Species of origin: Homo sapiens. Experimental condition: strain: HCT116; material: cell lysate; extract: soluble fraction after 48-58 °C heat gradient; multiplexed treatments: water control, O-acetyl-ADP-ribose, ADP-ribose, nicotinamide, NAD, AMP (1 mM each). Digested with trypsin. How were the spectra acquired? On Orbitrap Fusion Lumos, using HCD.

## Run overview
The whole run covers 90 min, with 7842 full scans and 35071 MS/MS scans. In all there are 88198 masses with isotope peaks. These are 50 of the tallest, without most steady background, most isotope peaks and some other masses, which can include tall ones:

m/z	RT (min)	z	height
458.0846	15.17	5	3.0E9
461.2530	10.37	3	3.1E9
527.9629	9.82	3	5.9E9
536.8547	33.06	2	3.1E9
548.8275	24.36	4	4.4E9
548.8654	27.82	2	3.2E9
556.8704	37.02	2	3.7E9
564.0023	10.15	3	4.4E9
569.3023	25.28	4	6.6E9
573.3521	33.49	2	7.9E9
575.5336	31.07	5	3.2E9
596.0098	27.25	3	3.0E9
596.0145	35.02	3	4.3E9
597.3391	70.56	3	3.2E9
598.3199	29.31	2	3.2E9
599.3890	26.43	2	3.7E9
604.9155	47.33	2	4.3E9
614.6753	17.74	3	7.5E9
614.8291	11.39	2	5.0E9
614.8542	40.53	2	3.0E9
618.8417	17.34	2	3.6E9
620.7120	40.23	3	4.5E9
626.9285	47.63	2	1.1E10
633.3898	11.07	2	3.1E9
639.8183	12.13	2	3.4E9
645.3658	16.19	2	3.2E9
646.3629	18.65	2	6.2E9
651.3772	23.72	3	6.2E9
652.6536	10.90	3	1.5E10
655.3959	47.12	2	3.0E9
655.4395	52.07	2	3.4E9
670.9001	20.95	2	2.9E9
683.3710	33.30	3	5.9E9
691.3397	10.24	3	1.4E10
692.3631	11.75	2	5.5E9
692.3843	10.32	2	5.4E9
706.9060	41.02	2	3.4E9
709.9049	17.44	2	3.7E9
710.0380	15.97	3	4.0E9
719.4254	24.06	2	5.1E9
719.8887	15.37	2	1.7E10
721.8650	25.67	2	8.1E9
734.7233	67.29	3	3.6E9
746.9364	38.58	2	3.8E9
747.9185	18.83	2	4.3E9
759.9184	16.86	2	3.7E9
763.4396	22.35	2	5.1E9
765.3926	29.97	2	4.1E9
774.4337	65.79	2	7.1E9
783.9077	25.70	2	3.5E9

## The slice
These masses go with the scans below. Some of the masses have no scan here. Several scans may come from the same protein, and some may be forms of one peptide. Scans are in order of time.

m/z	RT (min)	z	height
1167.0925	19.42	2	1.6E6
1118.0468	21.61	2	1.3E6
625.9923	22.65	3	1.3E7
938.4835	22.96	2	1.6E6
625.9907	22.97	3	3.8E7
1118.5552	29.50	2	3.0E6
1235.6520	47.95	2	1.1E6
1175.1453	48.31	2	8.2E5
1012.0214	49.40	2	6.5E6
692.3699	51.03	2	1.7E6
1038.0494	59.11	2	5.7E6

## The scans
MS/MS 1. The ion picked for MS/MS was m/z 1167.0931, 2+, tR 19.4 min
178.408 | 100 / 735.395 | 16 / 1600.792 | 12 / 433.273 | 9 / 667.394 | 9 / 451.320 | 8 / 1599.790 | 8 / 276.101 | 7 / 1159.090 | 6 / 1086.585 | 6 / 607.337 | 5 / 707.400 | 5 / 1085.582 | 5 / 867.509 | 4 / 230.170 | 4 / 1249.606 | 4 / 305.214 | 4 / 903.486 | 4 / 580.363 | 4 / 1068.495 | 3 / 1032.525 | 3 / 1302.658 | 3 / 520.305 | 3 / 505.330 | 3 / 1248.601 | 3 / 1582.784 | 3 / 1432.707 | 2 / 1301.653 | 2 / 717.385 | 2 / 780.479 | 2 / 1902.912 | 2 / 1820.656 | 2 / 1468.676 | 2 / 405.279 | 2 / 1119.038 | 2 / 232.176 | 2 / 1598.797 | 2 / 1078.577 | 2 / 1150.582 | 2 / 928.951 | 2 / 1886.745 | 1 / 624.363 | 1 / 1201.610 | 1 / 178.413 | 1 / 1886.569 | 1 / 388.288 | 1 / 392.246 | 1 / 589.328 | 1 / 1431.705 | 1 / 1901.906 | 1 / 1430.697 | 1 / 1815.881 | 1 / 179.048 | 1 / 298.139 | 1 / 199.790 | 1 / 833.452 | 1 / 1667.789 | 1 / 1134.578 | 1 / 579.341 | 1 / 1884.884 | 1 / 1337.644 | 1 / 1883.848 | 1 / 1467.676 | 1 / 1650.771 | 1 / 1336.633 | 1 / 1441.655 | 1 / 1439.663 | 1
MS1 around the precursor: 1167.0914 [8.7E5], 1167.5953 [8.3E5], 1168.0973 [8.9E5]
Putative IDs:
* (tmtpro)-QSSQPAETDSMSLSEK(tmtpro) (99%)
Annotation: 298.139 = internal PAE, 305.214 = cleaved tag, 405.279 = a1+, 433.273 = b1+, 451.320 = y1+, 520.305 = b2+, 579.341 = a3+, 580.363 = y2+, 589.328 = b3-H2O+, 607.337 = b3+, 667.394 = y3+, 707.400 = a4+, 717.385 = b4-H2O+, 735.395 = b4+, 780.479 = y4+, 867.509 = y5+, 903.486 = b6+, 1032.525 = b7+, 1085.582 = y7+, 1086.585 = y7+ 13C, 1248.601 = b9+, 1301.653 = y9+, 1302.658 = y9+ 13C, 1430.697 = y10+, 1431.705 = y10+ 13C, 1598.797 = y12+

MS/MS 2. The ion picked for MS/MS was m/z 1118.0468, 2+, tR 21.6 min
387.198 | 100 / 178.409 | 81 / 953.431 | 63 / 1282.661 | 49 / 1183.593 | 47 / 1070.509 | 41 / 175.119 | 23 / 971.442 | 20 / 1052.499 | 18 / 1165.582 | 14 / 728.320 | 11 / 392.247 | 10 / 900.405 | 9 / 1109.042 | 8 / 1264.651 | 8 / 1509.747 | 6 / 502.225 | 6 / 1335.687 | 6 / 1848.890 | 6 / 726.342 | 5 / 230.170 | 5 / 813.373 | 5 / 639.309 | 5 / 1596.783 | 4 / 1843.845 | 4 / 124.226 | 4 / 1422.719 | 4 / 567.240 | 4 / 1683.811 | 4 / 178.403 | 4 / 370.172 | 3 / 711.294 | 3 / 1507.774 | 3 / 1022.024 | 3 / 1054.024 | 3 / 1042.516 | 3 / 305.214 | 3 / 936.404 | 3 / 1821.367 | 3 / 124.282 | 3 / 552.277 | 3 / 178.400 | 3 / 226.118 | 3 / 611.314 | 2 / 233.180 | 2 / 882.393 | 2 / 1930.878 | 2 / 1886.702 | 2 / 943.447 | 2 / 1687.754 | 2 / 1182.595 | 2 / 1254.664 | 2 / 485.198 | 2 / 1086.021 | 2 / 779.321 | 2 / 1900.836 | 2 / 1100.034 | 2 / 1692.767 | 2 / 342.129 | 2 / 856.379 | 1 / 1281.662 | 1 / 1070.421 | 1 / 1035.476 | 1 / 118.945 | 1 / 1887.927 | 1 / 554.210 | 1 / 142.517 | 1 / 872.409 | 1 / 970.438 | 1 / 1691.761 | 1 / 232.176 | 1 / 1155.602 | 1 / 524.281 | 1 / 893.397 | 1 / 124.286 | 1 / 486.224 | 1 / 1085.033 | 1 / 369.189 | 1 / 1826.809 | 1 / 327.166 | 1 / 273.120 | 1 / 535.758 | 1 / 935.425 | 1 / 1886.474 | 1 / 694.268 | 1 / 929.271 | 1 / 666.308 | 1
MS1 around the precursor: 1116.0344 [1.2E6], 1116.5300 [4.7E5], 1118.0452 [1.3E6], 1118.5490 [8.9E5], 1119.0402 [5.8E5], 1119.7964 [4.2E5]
Putative IDs:
* (tmtpro)-SC(cam)SSSSAVIVPQPEDPDR (99%)
Annotation: 175.119 = y1+, 226.118 = internal PQ, 273.120 = y2-NH3+, 305.214 = cleaved tag, 342.129 = internal PED, 369.189 = y3-H2O+, 370.172 = y3-NH3+, 387.198 = y3+, 392.247 = b1+, 485.198 = y4-NH3+, 502.225 = y4+, 524.281 = a2+, 552.277 = b2+, 554.210 = internal PEDPD, 567.240 = internal PQPED, 611.314 = a3+, 639.309 = b3+, 711.294 = y6-NH3+, 726.342 = b4+, 728.320 = y6+, 813.373 = b5+, 856.379 = y7+, 872.409 = a6+, 882.393 = b6-H2O+, 900.405 = b6+, 935.425 = y8-H2O+, 936.404 = y8-NH3+, 943.447 = a7+, 953.431 = y8+, 971.442 = b7+, 1035.476 = y9-NH3+, 1042.516 = a8+, 1052.499 = y9+, 1070.509 = b8+, 1109.042 = prec-H2O++, 1155.602 = a9+, 1165.582 = y10+, 1183.593 = b9+, 1254.664 = a10+, 1264.651 = y11+, 1282.661 = b10+, 1335.687 = y12+, 1422.719 = y13+, 1507.774 = b12+, 1509.747 = y14+, 1596.783 = y15+, 1683.811 = y16+, 1826.809 = y17-NH3+, 1843.845 = y17+, 1848.890 = b15+

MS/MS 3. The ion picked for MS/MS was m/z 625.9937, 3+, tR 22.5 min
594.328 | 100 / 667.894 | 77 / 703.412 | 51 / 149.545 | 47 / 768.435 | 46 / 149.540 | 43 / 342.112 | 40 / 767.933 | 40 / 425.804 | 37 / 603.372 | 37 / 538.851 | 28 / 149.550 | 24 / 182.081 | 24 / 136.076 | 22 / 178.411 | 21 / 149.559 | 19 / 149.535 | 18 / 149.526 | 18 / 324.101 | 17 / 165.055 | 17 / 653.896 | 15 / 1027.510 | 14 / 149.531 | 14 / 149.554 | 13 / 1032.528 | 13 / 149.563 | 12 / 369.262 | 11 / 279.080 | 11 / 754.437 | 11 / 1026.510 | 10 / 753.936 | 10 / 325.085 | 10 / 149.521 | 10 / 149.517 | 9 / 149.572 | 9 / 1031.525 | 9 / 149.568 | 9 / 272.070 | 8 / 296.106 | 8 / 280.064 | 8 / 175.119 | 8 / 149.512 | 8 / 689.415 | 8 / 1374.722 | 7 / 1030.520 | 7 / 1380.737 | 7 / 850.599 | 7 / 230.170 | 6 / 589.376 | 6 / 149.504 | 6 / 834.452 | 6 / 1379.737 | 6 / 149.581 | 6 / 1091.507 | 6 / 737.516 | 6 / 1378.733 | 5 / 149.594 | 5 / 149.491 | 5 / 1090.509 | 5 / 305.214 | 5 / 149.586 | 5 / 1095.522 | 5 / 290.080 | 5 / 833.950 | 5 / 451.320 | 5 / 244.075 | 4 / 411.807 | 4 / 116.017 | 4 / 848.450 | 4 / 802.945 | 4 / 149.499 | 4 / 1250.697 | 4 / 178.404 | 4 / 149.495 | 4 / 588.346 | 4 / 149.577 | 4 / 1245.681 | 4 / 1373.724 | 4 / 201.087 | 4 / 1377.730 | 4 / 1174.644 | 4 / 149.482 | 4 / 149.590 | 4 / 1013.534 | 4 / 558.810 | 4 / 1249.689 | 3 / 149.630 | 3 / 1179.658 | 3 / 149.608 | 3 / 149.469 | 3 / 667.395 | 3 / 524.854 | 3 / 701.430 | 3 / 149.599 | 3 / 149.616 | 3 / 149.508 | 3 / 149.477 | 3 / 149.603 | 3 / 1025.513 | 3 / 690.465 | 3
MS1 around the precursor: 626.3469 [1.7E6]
Putative IDs:
* (tmtpro)-K(tmtpro)LPEEEAEC(cam)Y (99%)
Annotation: 136.076 = immonium Y, 182.081 = y1+, 305.214 = cleaved tag, 324.101 = y2-H2O+, 342.112 = y2+, 369.262 = b1++, 425.804 = b2++, 538.851 = b4++, 603.372 = b5++, 667.894 = b6++, 703.412 = b7++, 737.516 = b1+, 767.933 = b8++, 768.435 = b8++ 13C, 850.599 = b2+

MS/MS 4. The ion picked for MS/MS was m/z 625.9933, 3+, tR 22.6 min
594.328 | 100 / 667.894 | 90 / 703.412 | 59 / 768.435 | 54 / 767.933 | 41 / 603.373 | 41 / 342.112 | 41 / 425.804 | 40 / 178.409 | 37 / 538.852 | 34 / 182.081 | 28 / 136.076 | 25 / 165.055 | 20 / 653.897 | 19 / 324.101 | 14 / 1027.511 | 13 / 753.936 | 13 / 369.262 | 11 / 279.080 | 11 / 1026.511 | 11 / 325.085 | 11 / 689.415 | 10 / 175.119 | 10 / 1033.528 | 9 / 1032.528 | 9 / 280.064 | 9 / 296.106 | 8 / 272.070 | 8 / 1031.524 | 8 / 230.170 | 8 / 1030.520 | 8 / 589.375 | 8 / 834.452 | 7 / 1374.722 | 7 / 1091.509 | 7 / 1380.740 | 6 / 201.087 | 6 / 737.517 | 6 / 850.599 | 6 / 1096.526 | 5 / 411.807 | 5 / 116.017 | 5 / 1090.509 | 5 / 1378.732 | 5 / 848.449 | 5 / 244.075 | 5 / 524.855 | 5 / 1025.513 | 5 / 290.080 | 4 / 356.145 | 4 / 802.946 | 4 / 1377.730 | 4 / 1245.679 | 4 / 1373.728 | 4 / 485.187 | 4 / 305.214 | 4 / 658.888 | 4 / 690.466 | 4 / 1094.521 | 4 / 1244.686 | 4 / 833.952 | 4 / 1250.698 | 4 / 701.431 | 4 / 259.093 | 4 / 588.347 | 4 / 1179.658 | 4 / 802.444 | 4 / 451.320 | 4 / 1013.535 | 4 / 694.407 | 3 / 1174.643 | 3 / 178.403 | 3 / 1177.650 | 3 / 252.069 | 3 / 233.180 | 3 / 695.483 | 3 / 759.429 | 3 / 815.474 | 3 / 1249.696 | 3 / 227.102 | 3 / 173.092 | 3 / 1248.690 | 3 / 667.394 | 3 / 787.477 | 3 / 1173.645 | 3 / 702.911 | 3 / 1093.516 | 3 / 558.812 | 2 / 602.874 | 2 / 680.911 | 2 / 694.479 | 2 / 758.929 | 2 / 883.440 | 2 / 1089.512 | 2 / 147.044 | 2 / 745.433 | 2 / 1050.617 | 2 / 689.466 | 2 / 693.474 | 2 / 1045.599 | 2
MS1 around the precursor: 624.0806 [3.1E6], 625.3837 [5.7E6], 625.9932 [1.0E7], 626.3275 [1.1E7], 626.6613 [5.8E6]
Same precursor as scan 3 and at about the same time. Shared peaks include scan 3's b2++, b4++, b5++, b6++, b7++, b8++, y1+ and y2+.
Putative IDs:
* (tmtpro)-K(tmtpro)LPEEEAEC(cam)Y (99%)
Annotation: 136.076 = immonium Y, 173.092 = internal EA-CO, 182.081 = y1+, 201.087 = internal EA, 227.102 = internal PE, 259.093 = internal EE, 272.070 = internal EC(cam)-H2O, 290.080 = internal EC(cam), 305.214 = cleaved tag, 324.101 = y2-H2O+, 342.112 = y2+, 356.145 = internal PEE, 369.262 = b1++, 425.804 = b2++, 485.187 = internal PEEE, 538.852 = b4++, 603.373 = b5++, 658.888 = b6-H2O++, 667.894 = b6++, 694.407 = b7-H2O++, 703.412 = b7++, 737.517 = b1+, 758.929 = b8-H2O++, 759.429 = b8-H2O++ 13C, 767.933 = b8++, 768.435 = b8++ 13C, 850.599 = b2+

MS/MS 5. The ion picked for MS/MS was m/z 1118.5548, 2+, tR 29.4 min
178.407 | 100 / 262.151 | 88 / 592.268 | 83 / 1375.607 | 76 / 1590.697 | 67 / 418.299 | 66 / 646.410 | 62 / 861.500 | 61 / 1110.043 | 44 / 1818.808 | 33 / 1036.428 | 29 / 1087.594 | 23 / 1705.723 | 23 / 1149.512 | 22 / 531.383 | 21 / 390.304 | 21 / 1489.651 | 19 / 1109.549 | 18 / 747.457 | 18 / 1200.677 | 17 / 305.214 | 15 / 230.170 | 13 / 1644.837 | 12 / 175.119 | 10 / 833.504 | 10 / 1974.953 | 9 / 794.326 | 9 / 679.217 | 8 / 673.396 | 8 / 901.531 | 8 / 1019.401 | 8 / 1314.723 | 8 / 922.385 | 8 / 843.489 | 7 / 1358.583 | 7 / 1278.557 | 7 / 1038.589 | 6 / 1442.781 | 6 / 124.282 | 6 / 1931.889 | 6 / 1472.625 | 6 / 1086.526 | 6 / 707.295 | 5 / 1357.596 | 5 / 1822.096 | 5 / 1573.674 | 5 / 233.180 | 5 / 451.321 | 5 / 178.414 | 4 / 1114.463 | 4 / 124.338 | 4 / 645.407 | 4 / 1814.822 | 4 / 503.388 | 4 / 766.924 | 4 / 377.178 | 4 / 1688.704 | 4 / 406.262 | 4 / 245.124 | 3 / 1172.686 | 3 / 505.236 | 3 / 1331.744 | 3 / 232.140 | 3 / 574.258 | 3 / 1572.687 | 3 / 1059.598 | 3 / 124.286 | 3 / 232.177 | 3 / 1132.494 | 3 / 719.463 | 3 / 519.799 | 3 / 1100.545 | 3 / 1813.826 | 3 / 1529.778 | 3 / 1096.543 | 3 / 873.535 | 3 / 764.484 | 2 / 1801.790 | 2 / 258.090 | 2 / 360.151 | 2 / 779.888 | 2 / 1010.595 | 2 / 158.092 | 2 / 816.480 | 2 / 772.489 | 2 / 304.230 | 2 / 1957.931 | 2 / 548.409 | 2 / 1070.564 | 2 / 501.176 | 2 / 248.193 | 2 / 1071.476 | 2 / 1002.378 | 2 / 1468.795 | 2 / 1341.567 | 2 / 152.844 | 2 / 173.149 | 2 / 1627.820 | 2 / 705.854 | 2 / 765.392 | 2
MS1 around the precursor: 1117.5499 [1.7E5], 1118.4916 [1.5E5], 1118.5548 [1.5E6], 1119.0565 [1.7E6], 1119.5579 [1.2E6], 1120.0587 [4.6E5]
Putative IDs:
* (tmtpro)-LLDTNPEINQSDSQDSR (99%)
Annotation: 158.092 = y1-NH3+, 175.119 = y1+, 245.124 = y2-NH3+, 262.151 = y2+, 305.214 = cleaved tag, 360.151 = y3-NH3+, 377.178 = y3+, 390.304 = a1+, 418.299 = b1+, 503.388 = a2+, 505.236 = y4+, 531.383 = b2+, 574.258 = y5-H2O+, 592.268 = y5+, 646.410 = b3+, 707.295 = y6+, 719.463 = a4+, 747.457 = b4+, 794.326 = y7+, 833.504 = a5+, 843.489 = b5-H2O+, 861.500 = b5+, 922.385 = y8+, 1019.401 = y9-NH3+, 1036.428 = y9+, 1059.598 = a7+, 1070.564 = b7-NH3+, 1087.594 = b7+, 1109.549 = prec-H2O++, 1110.043 = prec-NH3++, 1132.494 = y10-NH3+, 1149.512 = y10+, 1172.686 = a8+, 1200.677 = b8+, 1278.557 = y11+, 1314.723 = b9+, 1357.596 = y12-H2O+, 1358.583 = y12-NH3+, 1375.607 = y12+, 1442.781 = b10+, 1472.625 = y13-NH3+, 1489.651 = y13+, 1572.687 = y14-H2O+, 1573.674 = y14-NH3+, 1590.697 = y14+, 1627.820 = b12-NH3+, 1644.837 = b12+, 1688.704 = y15-NH3+, 1705.723 = y15+, 1801.790 = y16-NH3+, 1818.808 = y16+, 1957.931 = b15-NH3+, 1974.953 = b15+

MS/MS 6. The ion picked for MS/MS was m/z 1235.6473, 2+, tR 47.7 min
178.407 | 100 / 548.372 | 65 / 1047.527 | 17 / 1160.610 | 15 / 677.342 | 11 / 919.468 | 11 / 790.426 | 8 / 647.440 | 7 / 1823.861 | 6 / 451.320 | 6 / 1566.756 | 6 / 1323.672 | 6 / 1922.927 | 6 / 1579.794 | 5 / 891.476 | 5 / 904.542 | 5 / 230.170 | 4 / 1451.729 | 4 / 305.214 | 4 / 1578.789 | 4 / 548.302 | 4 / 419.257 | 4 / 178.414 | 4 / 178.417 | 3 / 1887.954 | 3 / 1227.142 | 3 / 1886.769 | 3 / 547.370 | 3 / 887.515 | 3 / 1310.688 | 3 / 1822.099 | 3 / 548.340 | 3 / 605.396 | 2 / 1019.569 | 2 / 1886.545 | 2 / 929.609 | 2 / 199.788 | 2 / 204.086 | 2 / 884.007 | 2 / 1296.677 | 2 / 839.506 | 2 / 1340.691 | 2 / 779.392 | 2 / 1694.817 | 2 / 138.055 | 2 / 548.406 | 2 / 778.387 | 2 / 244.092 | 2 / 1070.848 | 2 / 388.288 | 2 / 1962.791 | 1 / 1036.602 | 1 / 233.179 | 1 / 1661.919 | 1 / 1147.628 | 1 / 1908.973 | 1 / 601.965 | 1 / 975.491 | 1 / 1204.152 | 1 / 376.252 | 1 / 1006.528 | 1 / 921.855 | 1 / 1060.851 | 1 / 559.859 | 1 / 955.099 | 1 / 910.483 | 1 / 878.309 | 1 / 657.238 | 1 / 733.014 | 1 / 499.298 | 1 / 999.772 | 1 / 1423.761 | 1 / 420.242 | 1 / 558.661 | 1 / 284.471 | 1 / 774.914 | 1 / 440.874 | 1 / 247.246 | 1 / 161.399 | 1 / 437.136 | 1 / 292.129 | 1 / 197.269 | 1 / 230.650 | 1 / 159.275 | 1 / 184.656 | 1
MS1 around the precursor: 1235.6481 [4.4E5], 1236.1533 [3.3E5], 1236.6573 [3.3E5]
Putative IDs:
* (tmtpro)-NEELEQLYQDQEVPK(tmtpro) (99%)
Annotation: 244.092 = internal QD, 292.129 = internal YQ, 305.214 = cleaved tag, 419.257 = b1+, 451.320 = y1+, 548.302 = b2+, 548.372 = y2+, 647.440 = y3+, 677.342 = b3+, 790.426 = b4+, 887.515 = y5-NH3+, 891.476 = a5+, 904.542 = y5+, 919.468 = b5+, 1019.569 = y6+, 1047.527 = b6+, 1147.628 = y7+, 1160.610 = b7+, 1227.142 = prec-NH3++, 1310.688 = y8+, 1323.672 = b8+, 1423.761 = y9+, 1451.729 = b9+, 1566.756 = b10+, 1694.817 = b11+, 1823.861 = b12+, 1922.927 = b13+

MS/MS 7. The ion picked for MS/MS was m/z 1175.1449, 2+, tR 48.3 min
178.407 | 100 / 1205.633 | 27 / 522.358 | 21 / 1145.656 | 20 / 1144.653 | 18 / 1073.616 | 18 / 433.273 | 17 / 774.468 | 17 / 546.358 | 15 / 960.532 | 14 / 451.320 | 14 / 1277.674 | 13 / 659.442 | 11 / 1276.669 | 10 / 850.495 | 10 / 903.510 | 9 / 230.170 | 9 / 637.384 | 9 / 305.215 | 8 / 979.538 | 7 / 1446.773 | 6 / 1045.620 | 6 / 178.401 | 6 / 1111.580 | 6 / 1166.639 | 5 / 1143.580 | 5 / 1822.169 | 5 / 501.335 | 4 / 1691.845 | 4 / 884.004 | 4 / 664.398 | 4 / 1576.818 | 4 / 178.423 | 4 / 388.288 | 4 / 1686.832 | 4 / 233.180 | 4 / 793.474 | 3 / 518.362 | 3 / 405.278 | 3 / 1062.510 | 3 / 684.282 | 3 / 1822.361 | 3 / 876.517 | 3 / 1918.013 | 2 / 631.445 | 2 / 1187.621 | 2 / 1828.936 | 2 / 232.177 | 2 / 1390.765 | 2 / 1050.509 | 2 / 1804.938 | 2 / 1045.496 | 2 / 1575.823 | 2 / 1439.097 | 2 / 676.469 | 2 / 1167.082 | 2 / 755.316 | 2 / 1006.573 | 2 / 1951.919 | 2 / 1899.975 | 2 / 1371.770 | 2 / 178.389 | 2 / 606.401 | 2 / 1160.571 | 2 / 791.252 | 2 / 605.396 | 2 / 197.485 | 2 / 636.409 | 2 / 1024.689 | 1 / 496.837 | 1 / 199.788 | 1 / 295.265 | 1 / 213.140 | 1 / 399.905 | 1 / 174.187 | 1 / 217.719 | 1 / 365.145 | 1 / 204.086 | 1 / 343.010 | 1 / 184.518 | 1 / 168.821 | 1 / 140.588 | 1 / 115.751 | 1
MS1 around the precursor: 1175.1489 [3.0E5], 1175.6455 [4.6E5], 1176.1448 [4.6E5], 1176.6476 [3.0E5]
Putative IDs:
* (tmtpro)-QLIDEGIAPEEGGVDAK(tmtpro) (99%)
Annotation: 305.215 = cleaved tag, 405.278 = a1+, 433.273 = b1+, 451.320 = y1+, 518.362 = a2+, 522.358 = y2+, 546.358 = b2+, 631.445 = a3+, 637.384 = y3+, 659.442 = b3+, 774.468 = b4+, 793.474 = y5+, 850.495 = y6+, 903.510 = b5+, 960.532 = b6+, 979.538 = y7+, 1045.620 = a7+, 1073.616 = b7+, 1144.653 = b8+, 1145.656 = b8+ 13C, 1166.639 = prec-NH3++, 1187.621 = y9-H2O+, 1205.633 = y9+, 1276.669 = y10+, 1277.674 = y10+ 13C, 1446.773 = y12+, 1575.823 = y13+, 1899.975 = y16-NH3+

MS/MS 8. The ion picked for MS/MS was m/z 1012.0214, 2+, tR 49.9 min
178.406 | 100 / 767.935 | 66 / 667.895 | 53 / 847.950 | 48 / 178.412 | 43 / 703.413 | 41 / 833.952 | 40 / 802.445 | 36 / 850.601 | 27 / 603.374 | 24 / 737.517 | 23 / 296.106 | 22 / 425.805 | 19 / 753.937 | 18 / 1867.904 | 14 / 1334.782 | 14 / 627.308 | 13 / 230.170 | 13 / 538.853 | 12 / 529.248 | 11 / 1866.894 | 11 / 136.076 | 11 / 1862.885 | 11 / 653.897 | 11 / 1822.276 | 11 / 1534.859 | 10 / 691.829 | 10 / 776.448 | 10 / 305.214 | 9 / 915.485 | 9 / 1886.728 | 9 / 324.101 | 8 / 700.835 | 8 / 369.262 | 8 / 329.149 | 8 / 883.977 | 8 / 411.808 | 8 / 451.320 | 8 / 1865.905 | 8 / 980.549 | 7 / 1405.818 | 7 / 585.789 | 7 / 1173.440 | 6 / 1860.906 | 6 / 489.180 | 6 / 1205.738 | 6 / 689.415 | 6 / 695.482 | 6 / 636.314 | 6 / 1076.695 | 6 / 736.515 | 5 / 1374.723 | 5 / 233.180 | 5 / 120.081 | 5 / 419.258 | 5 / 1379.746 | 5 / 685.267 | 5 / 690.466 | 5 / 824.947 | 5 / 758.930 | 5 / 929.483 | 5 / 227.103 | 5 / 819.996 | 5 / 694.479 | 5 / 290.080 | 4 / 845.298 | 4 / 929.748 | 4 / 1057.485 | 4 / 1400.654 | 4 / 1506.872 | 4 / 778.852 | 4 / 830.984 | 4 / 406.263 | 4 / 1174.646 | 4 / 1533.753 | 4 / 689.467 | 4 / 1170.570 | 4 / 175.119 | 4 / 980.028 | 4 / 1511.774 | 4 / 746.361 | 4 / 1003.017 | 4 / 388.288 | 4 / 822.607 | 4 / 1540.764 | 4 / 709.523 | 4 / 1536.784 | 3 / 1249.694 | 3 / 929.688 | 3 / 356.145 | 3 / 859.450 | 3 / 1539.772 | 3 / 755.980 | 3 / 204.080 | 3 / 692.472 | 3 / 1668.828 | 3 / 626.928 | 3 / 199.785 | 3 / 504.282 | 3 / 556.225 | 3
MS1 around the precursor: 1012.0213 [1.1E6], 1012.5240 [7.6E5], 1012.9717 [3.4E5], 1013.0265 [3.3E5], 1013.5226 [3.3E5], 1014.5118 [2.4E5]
Compared with scan 3, the neutral mass is about 147.07 Da heavier. Shared peaks include scan 3's b1+, b2+, b5++, b6++, b7++ and b8++. Moved by the same mass: scan 3's y1+ to 329.149 (y2+ here), y2+ to 489.180 (y3+ here).
Putative IDs:
* (tmtpro)-K(tmtpro)LPEEEAEC(cam)YF (99%)
Annotation: 120.081 = immonium F, 136.076 = immonium Y, 305.214 = cleaved tag, 329.149 = y2+, 356.145 = internal PEE, 489.180 = y3+, 556.225 = internal PEEEA, 603.374 = b5++, 667.895 = b6++, 685.267 = internal PEEEAE, 703.413 = b7++, 709.523 = a1+, 737.517 = b1+, 758.930 = b8-H2O++, 767.935 = b8++, 822.607 = a2+, 847.950 = b9++, 850.601 = b2+, 929.483 = b10++, 1003.017 = prec-H2O++, 1076.695 = b4+, 1173.440 = y9+, 1205.738 = b5+, 1334.782 = b6+, 1405.818 = b7+, 1506.872 = a8+, 1534.859 = b8+

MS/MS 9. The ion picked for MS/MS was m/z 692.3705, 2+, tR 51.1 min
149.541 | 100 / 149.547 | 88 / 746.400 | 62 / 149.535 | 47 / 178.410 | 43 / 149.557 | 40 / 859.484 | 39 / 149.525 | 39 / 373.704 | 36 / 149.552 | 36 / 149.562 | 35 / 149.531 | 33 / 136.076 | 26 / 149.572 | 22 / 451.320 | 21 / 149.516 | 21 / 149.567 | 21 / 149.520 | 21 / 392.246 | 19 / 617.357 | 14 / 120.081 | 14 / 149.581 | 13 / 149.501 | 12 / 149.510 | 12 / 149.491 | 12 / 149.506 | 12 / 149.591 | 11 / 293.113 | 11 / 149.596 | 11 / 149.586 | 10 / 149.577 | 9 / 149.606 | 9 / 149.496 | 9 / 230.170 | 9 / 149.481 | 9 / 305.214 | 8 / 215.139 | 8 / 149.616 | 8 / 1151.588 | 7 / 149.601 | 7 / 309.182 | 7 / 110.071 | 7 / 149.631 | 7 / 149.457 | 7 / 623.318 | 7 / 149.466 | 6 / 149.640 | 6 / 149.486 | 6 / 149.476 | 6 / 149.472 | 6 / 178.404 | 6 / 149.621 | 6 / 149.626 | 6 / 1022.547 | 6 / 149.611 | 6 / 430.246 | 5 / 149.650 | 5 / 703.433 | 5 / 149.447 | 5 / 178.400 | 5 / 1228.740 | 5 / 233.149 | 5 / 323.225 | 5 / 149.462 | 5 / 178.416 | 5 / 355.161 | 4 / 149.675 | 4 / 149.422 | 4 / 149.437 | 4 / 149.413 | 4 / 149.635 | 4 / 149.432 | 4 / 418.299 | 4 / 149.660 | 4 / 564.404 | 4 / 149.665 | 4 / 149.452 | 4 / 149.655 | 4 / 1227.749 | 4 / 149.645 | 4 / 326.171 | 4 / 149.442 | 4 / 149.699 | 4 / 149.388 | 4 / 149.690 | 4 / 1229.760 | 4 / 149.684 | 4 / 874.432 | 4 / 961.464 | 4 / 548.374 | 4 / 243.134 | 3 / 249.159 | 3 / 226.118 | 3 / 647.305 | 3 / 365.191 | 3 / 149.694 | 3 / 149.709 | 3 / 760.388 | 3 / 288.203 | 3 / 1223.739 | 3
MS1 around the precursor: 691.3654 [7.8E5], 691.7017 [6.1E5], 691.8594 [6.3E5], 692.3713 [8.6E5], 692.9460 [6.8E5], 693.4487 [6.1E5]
Putative IDs:
* (tmtpro)-SPQELYELT (99%)
Annotation: 136.076 = immonium Y, 215.139 = y2-H2O+, 233.149 = y2+, 305.214 = cleaved tag, 392.246 = b1+, 617.357 = b3+, 746.400 = b4+, 859.484 = b5+, 1022.547 = b6+, 1151.588 = b7+

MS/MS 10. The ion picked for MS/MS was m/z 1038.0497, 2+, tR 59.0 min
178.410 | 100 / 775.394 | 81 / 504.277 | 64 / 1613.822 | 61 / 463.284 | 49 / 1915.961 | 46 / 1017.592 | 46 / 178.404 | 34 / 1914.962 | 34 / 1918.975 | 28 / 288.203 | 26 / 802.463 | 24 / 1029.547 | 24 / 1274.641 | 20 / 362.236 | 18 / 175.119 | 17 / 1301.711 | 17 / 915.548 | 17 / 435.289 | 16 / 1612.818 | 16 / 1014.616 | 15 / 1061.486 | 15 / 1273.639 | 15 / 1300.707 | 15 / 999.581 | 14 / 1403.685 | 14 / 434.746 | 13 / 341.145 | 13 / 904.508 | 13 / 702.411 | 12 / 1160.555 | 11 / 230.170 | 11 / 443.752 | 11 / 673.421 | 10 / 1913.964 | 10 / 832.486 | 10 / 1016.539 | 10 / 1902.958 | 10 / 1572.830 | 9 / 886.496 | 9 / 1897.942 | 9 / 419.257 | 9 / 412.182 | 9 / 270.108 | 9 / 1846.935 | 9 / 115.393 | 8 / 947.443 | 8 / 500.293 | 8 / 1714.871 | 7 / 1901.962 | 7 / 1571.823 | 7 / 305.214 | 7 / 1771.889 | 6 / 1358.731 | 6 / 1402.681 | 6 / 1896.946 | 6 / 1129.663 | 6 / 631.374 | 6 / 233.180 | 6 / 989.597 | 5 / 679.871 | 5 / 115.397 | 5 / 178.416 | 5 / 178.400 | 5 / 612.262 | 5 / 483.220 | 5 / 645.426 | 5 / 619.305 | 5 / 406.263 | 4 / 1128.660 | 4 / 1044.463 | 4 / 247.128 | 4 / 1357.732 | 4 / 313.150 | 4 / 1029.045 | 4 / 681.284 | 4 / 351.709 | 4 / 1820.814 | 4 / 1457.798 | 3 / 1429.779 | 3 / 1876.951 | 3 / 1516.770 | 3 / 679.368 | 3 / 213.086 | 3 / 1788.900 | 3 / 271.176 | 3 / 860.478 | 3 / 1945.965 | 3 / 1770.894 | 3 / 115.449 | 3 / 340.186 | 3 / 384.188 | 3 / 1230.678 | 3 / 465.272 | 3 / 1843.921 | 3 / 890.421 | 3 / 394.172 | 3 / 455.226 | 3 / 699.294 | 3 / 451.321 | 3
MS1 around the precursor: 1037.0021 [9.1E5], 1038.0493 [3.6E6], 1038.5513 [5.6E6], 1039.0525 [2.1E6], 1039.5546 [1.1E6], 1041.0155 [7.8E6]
Putative IDs:
* (tmtpro)-GTPLELVNGDGVDSEIR (99%)
Annotation: 175.119 = y1+, 271.176 = y2-NH3+, 288.203 = y2+, 305.214 = cleaved tag, 340.186 = internal PLE, 362.236 = b1+, 435.289 = a2+, 463.284 = b2+, 504.277 = y4+, 619.305 = y5+, 645.426 = a4+, 673.421 = b4+, 775.394 = y7+, 802.463 = b5+, 890.421 = y8+, 915.548 = b6+, 947.443 = y9+, 1014.616 = b7+, 1029.045 = prec-H2O++, 1029.547 = prec-NH3++, 1044.463 = y10-NH3+, 1061.486 = y10+, 1128.660 = b8+, 1129.663 = b8+ 13C, 1160.555 = y11+, 1273.639 = y12+, 1274.641 = y12+ 13C, 1300.707 = b10+, 1301.711 = b10+ 13C, 1357.732 = b11+, 1358.731 = b11+ 13C, 1402.681 = y13+, 1571.823 = b13+, 1572.830 = b13+ 13C, 1612.818 = y15+

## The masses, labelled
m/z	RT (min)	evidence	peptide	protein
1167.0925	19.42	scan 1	(tmtpro)-QSSQPAETDSMSLSEK(tmtpro)	ZC3HC1
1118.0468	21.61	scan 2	(tmtpro)-SC(cam)SSSSAVIVPQPEDPDR	TRIP12
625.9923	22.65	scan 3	(tmtpro)-K(tmtpro)LPEEEAEC(cam)Y	PNPO
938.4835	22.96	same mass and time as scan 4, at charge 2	(tmtpro)-K(tmtpro)LPEEEAEC(cam)Y	PNPO
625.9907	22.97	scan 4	(tmtpro)-K(tmtpro)LPEEEAEC(cam)Y	PNPO
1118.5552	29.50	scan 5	(tmtpro)-LLDTNPEINQSDSQDSR	TRIP12
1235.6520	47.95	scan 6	(tmtpro)-NEELEQLYQDQEVPK(tmtpro)	PNPO
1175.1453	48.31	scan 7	(tmtpro)-QLIDEGIAPEEGGVDAK(tmtpro)	ZC3HC1
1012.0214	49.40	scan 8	(tmtpro)-K(tmtpro)LPEEEAEC(cam)YF	PNPO
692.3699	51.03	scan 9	(tmtpro)-SPQELYELT	TRIP12
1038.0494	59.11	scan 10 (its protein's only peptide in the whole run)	(tmtpro)-GTPLELVNGDGVDSEIR	PI4KB (rests on one peptide)

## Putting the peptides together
- Scans 1 and 7: 2 peptides of Zinc finger C3HC-type protein 1 (ZC3HC1, Q86WB0). These scans cover residues 34-50 and 470-485 of its 502 residues.
- Scans 2, 5 and 9: 3 peptides of E3 ubiquitin-protein ligase TRIP12 (TRIP12, Q14669). These scans cover residues 34-51, 720-728 and 1565-1581 of its 1992 residues.
- Scans 3, 4, 6 and 8: 3 peptides of Pyridoxine-5'-phosphate oxidase (PNPO, Q9NVS9). These scans cover residues 148-158 and 188-202 of its 261 residues.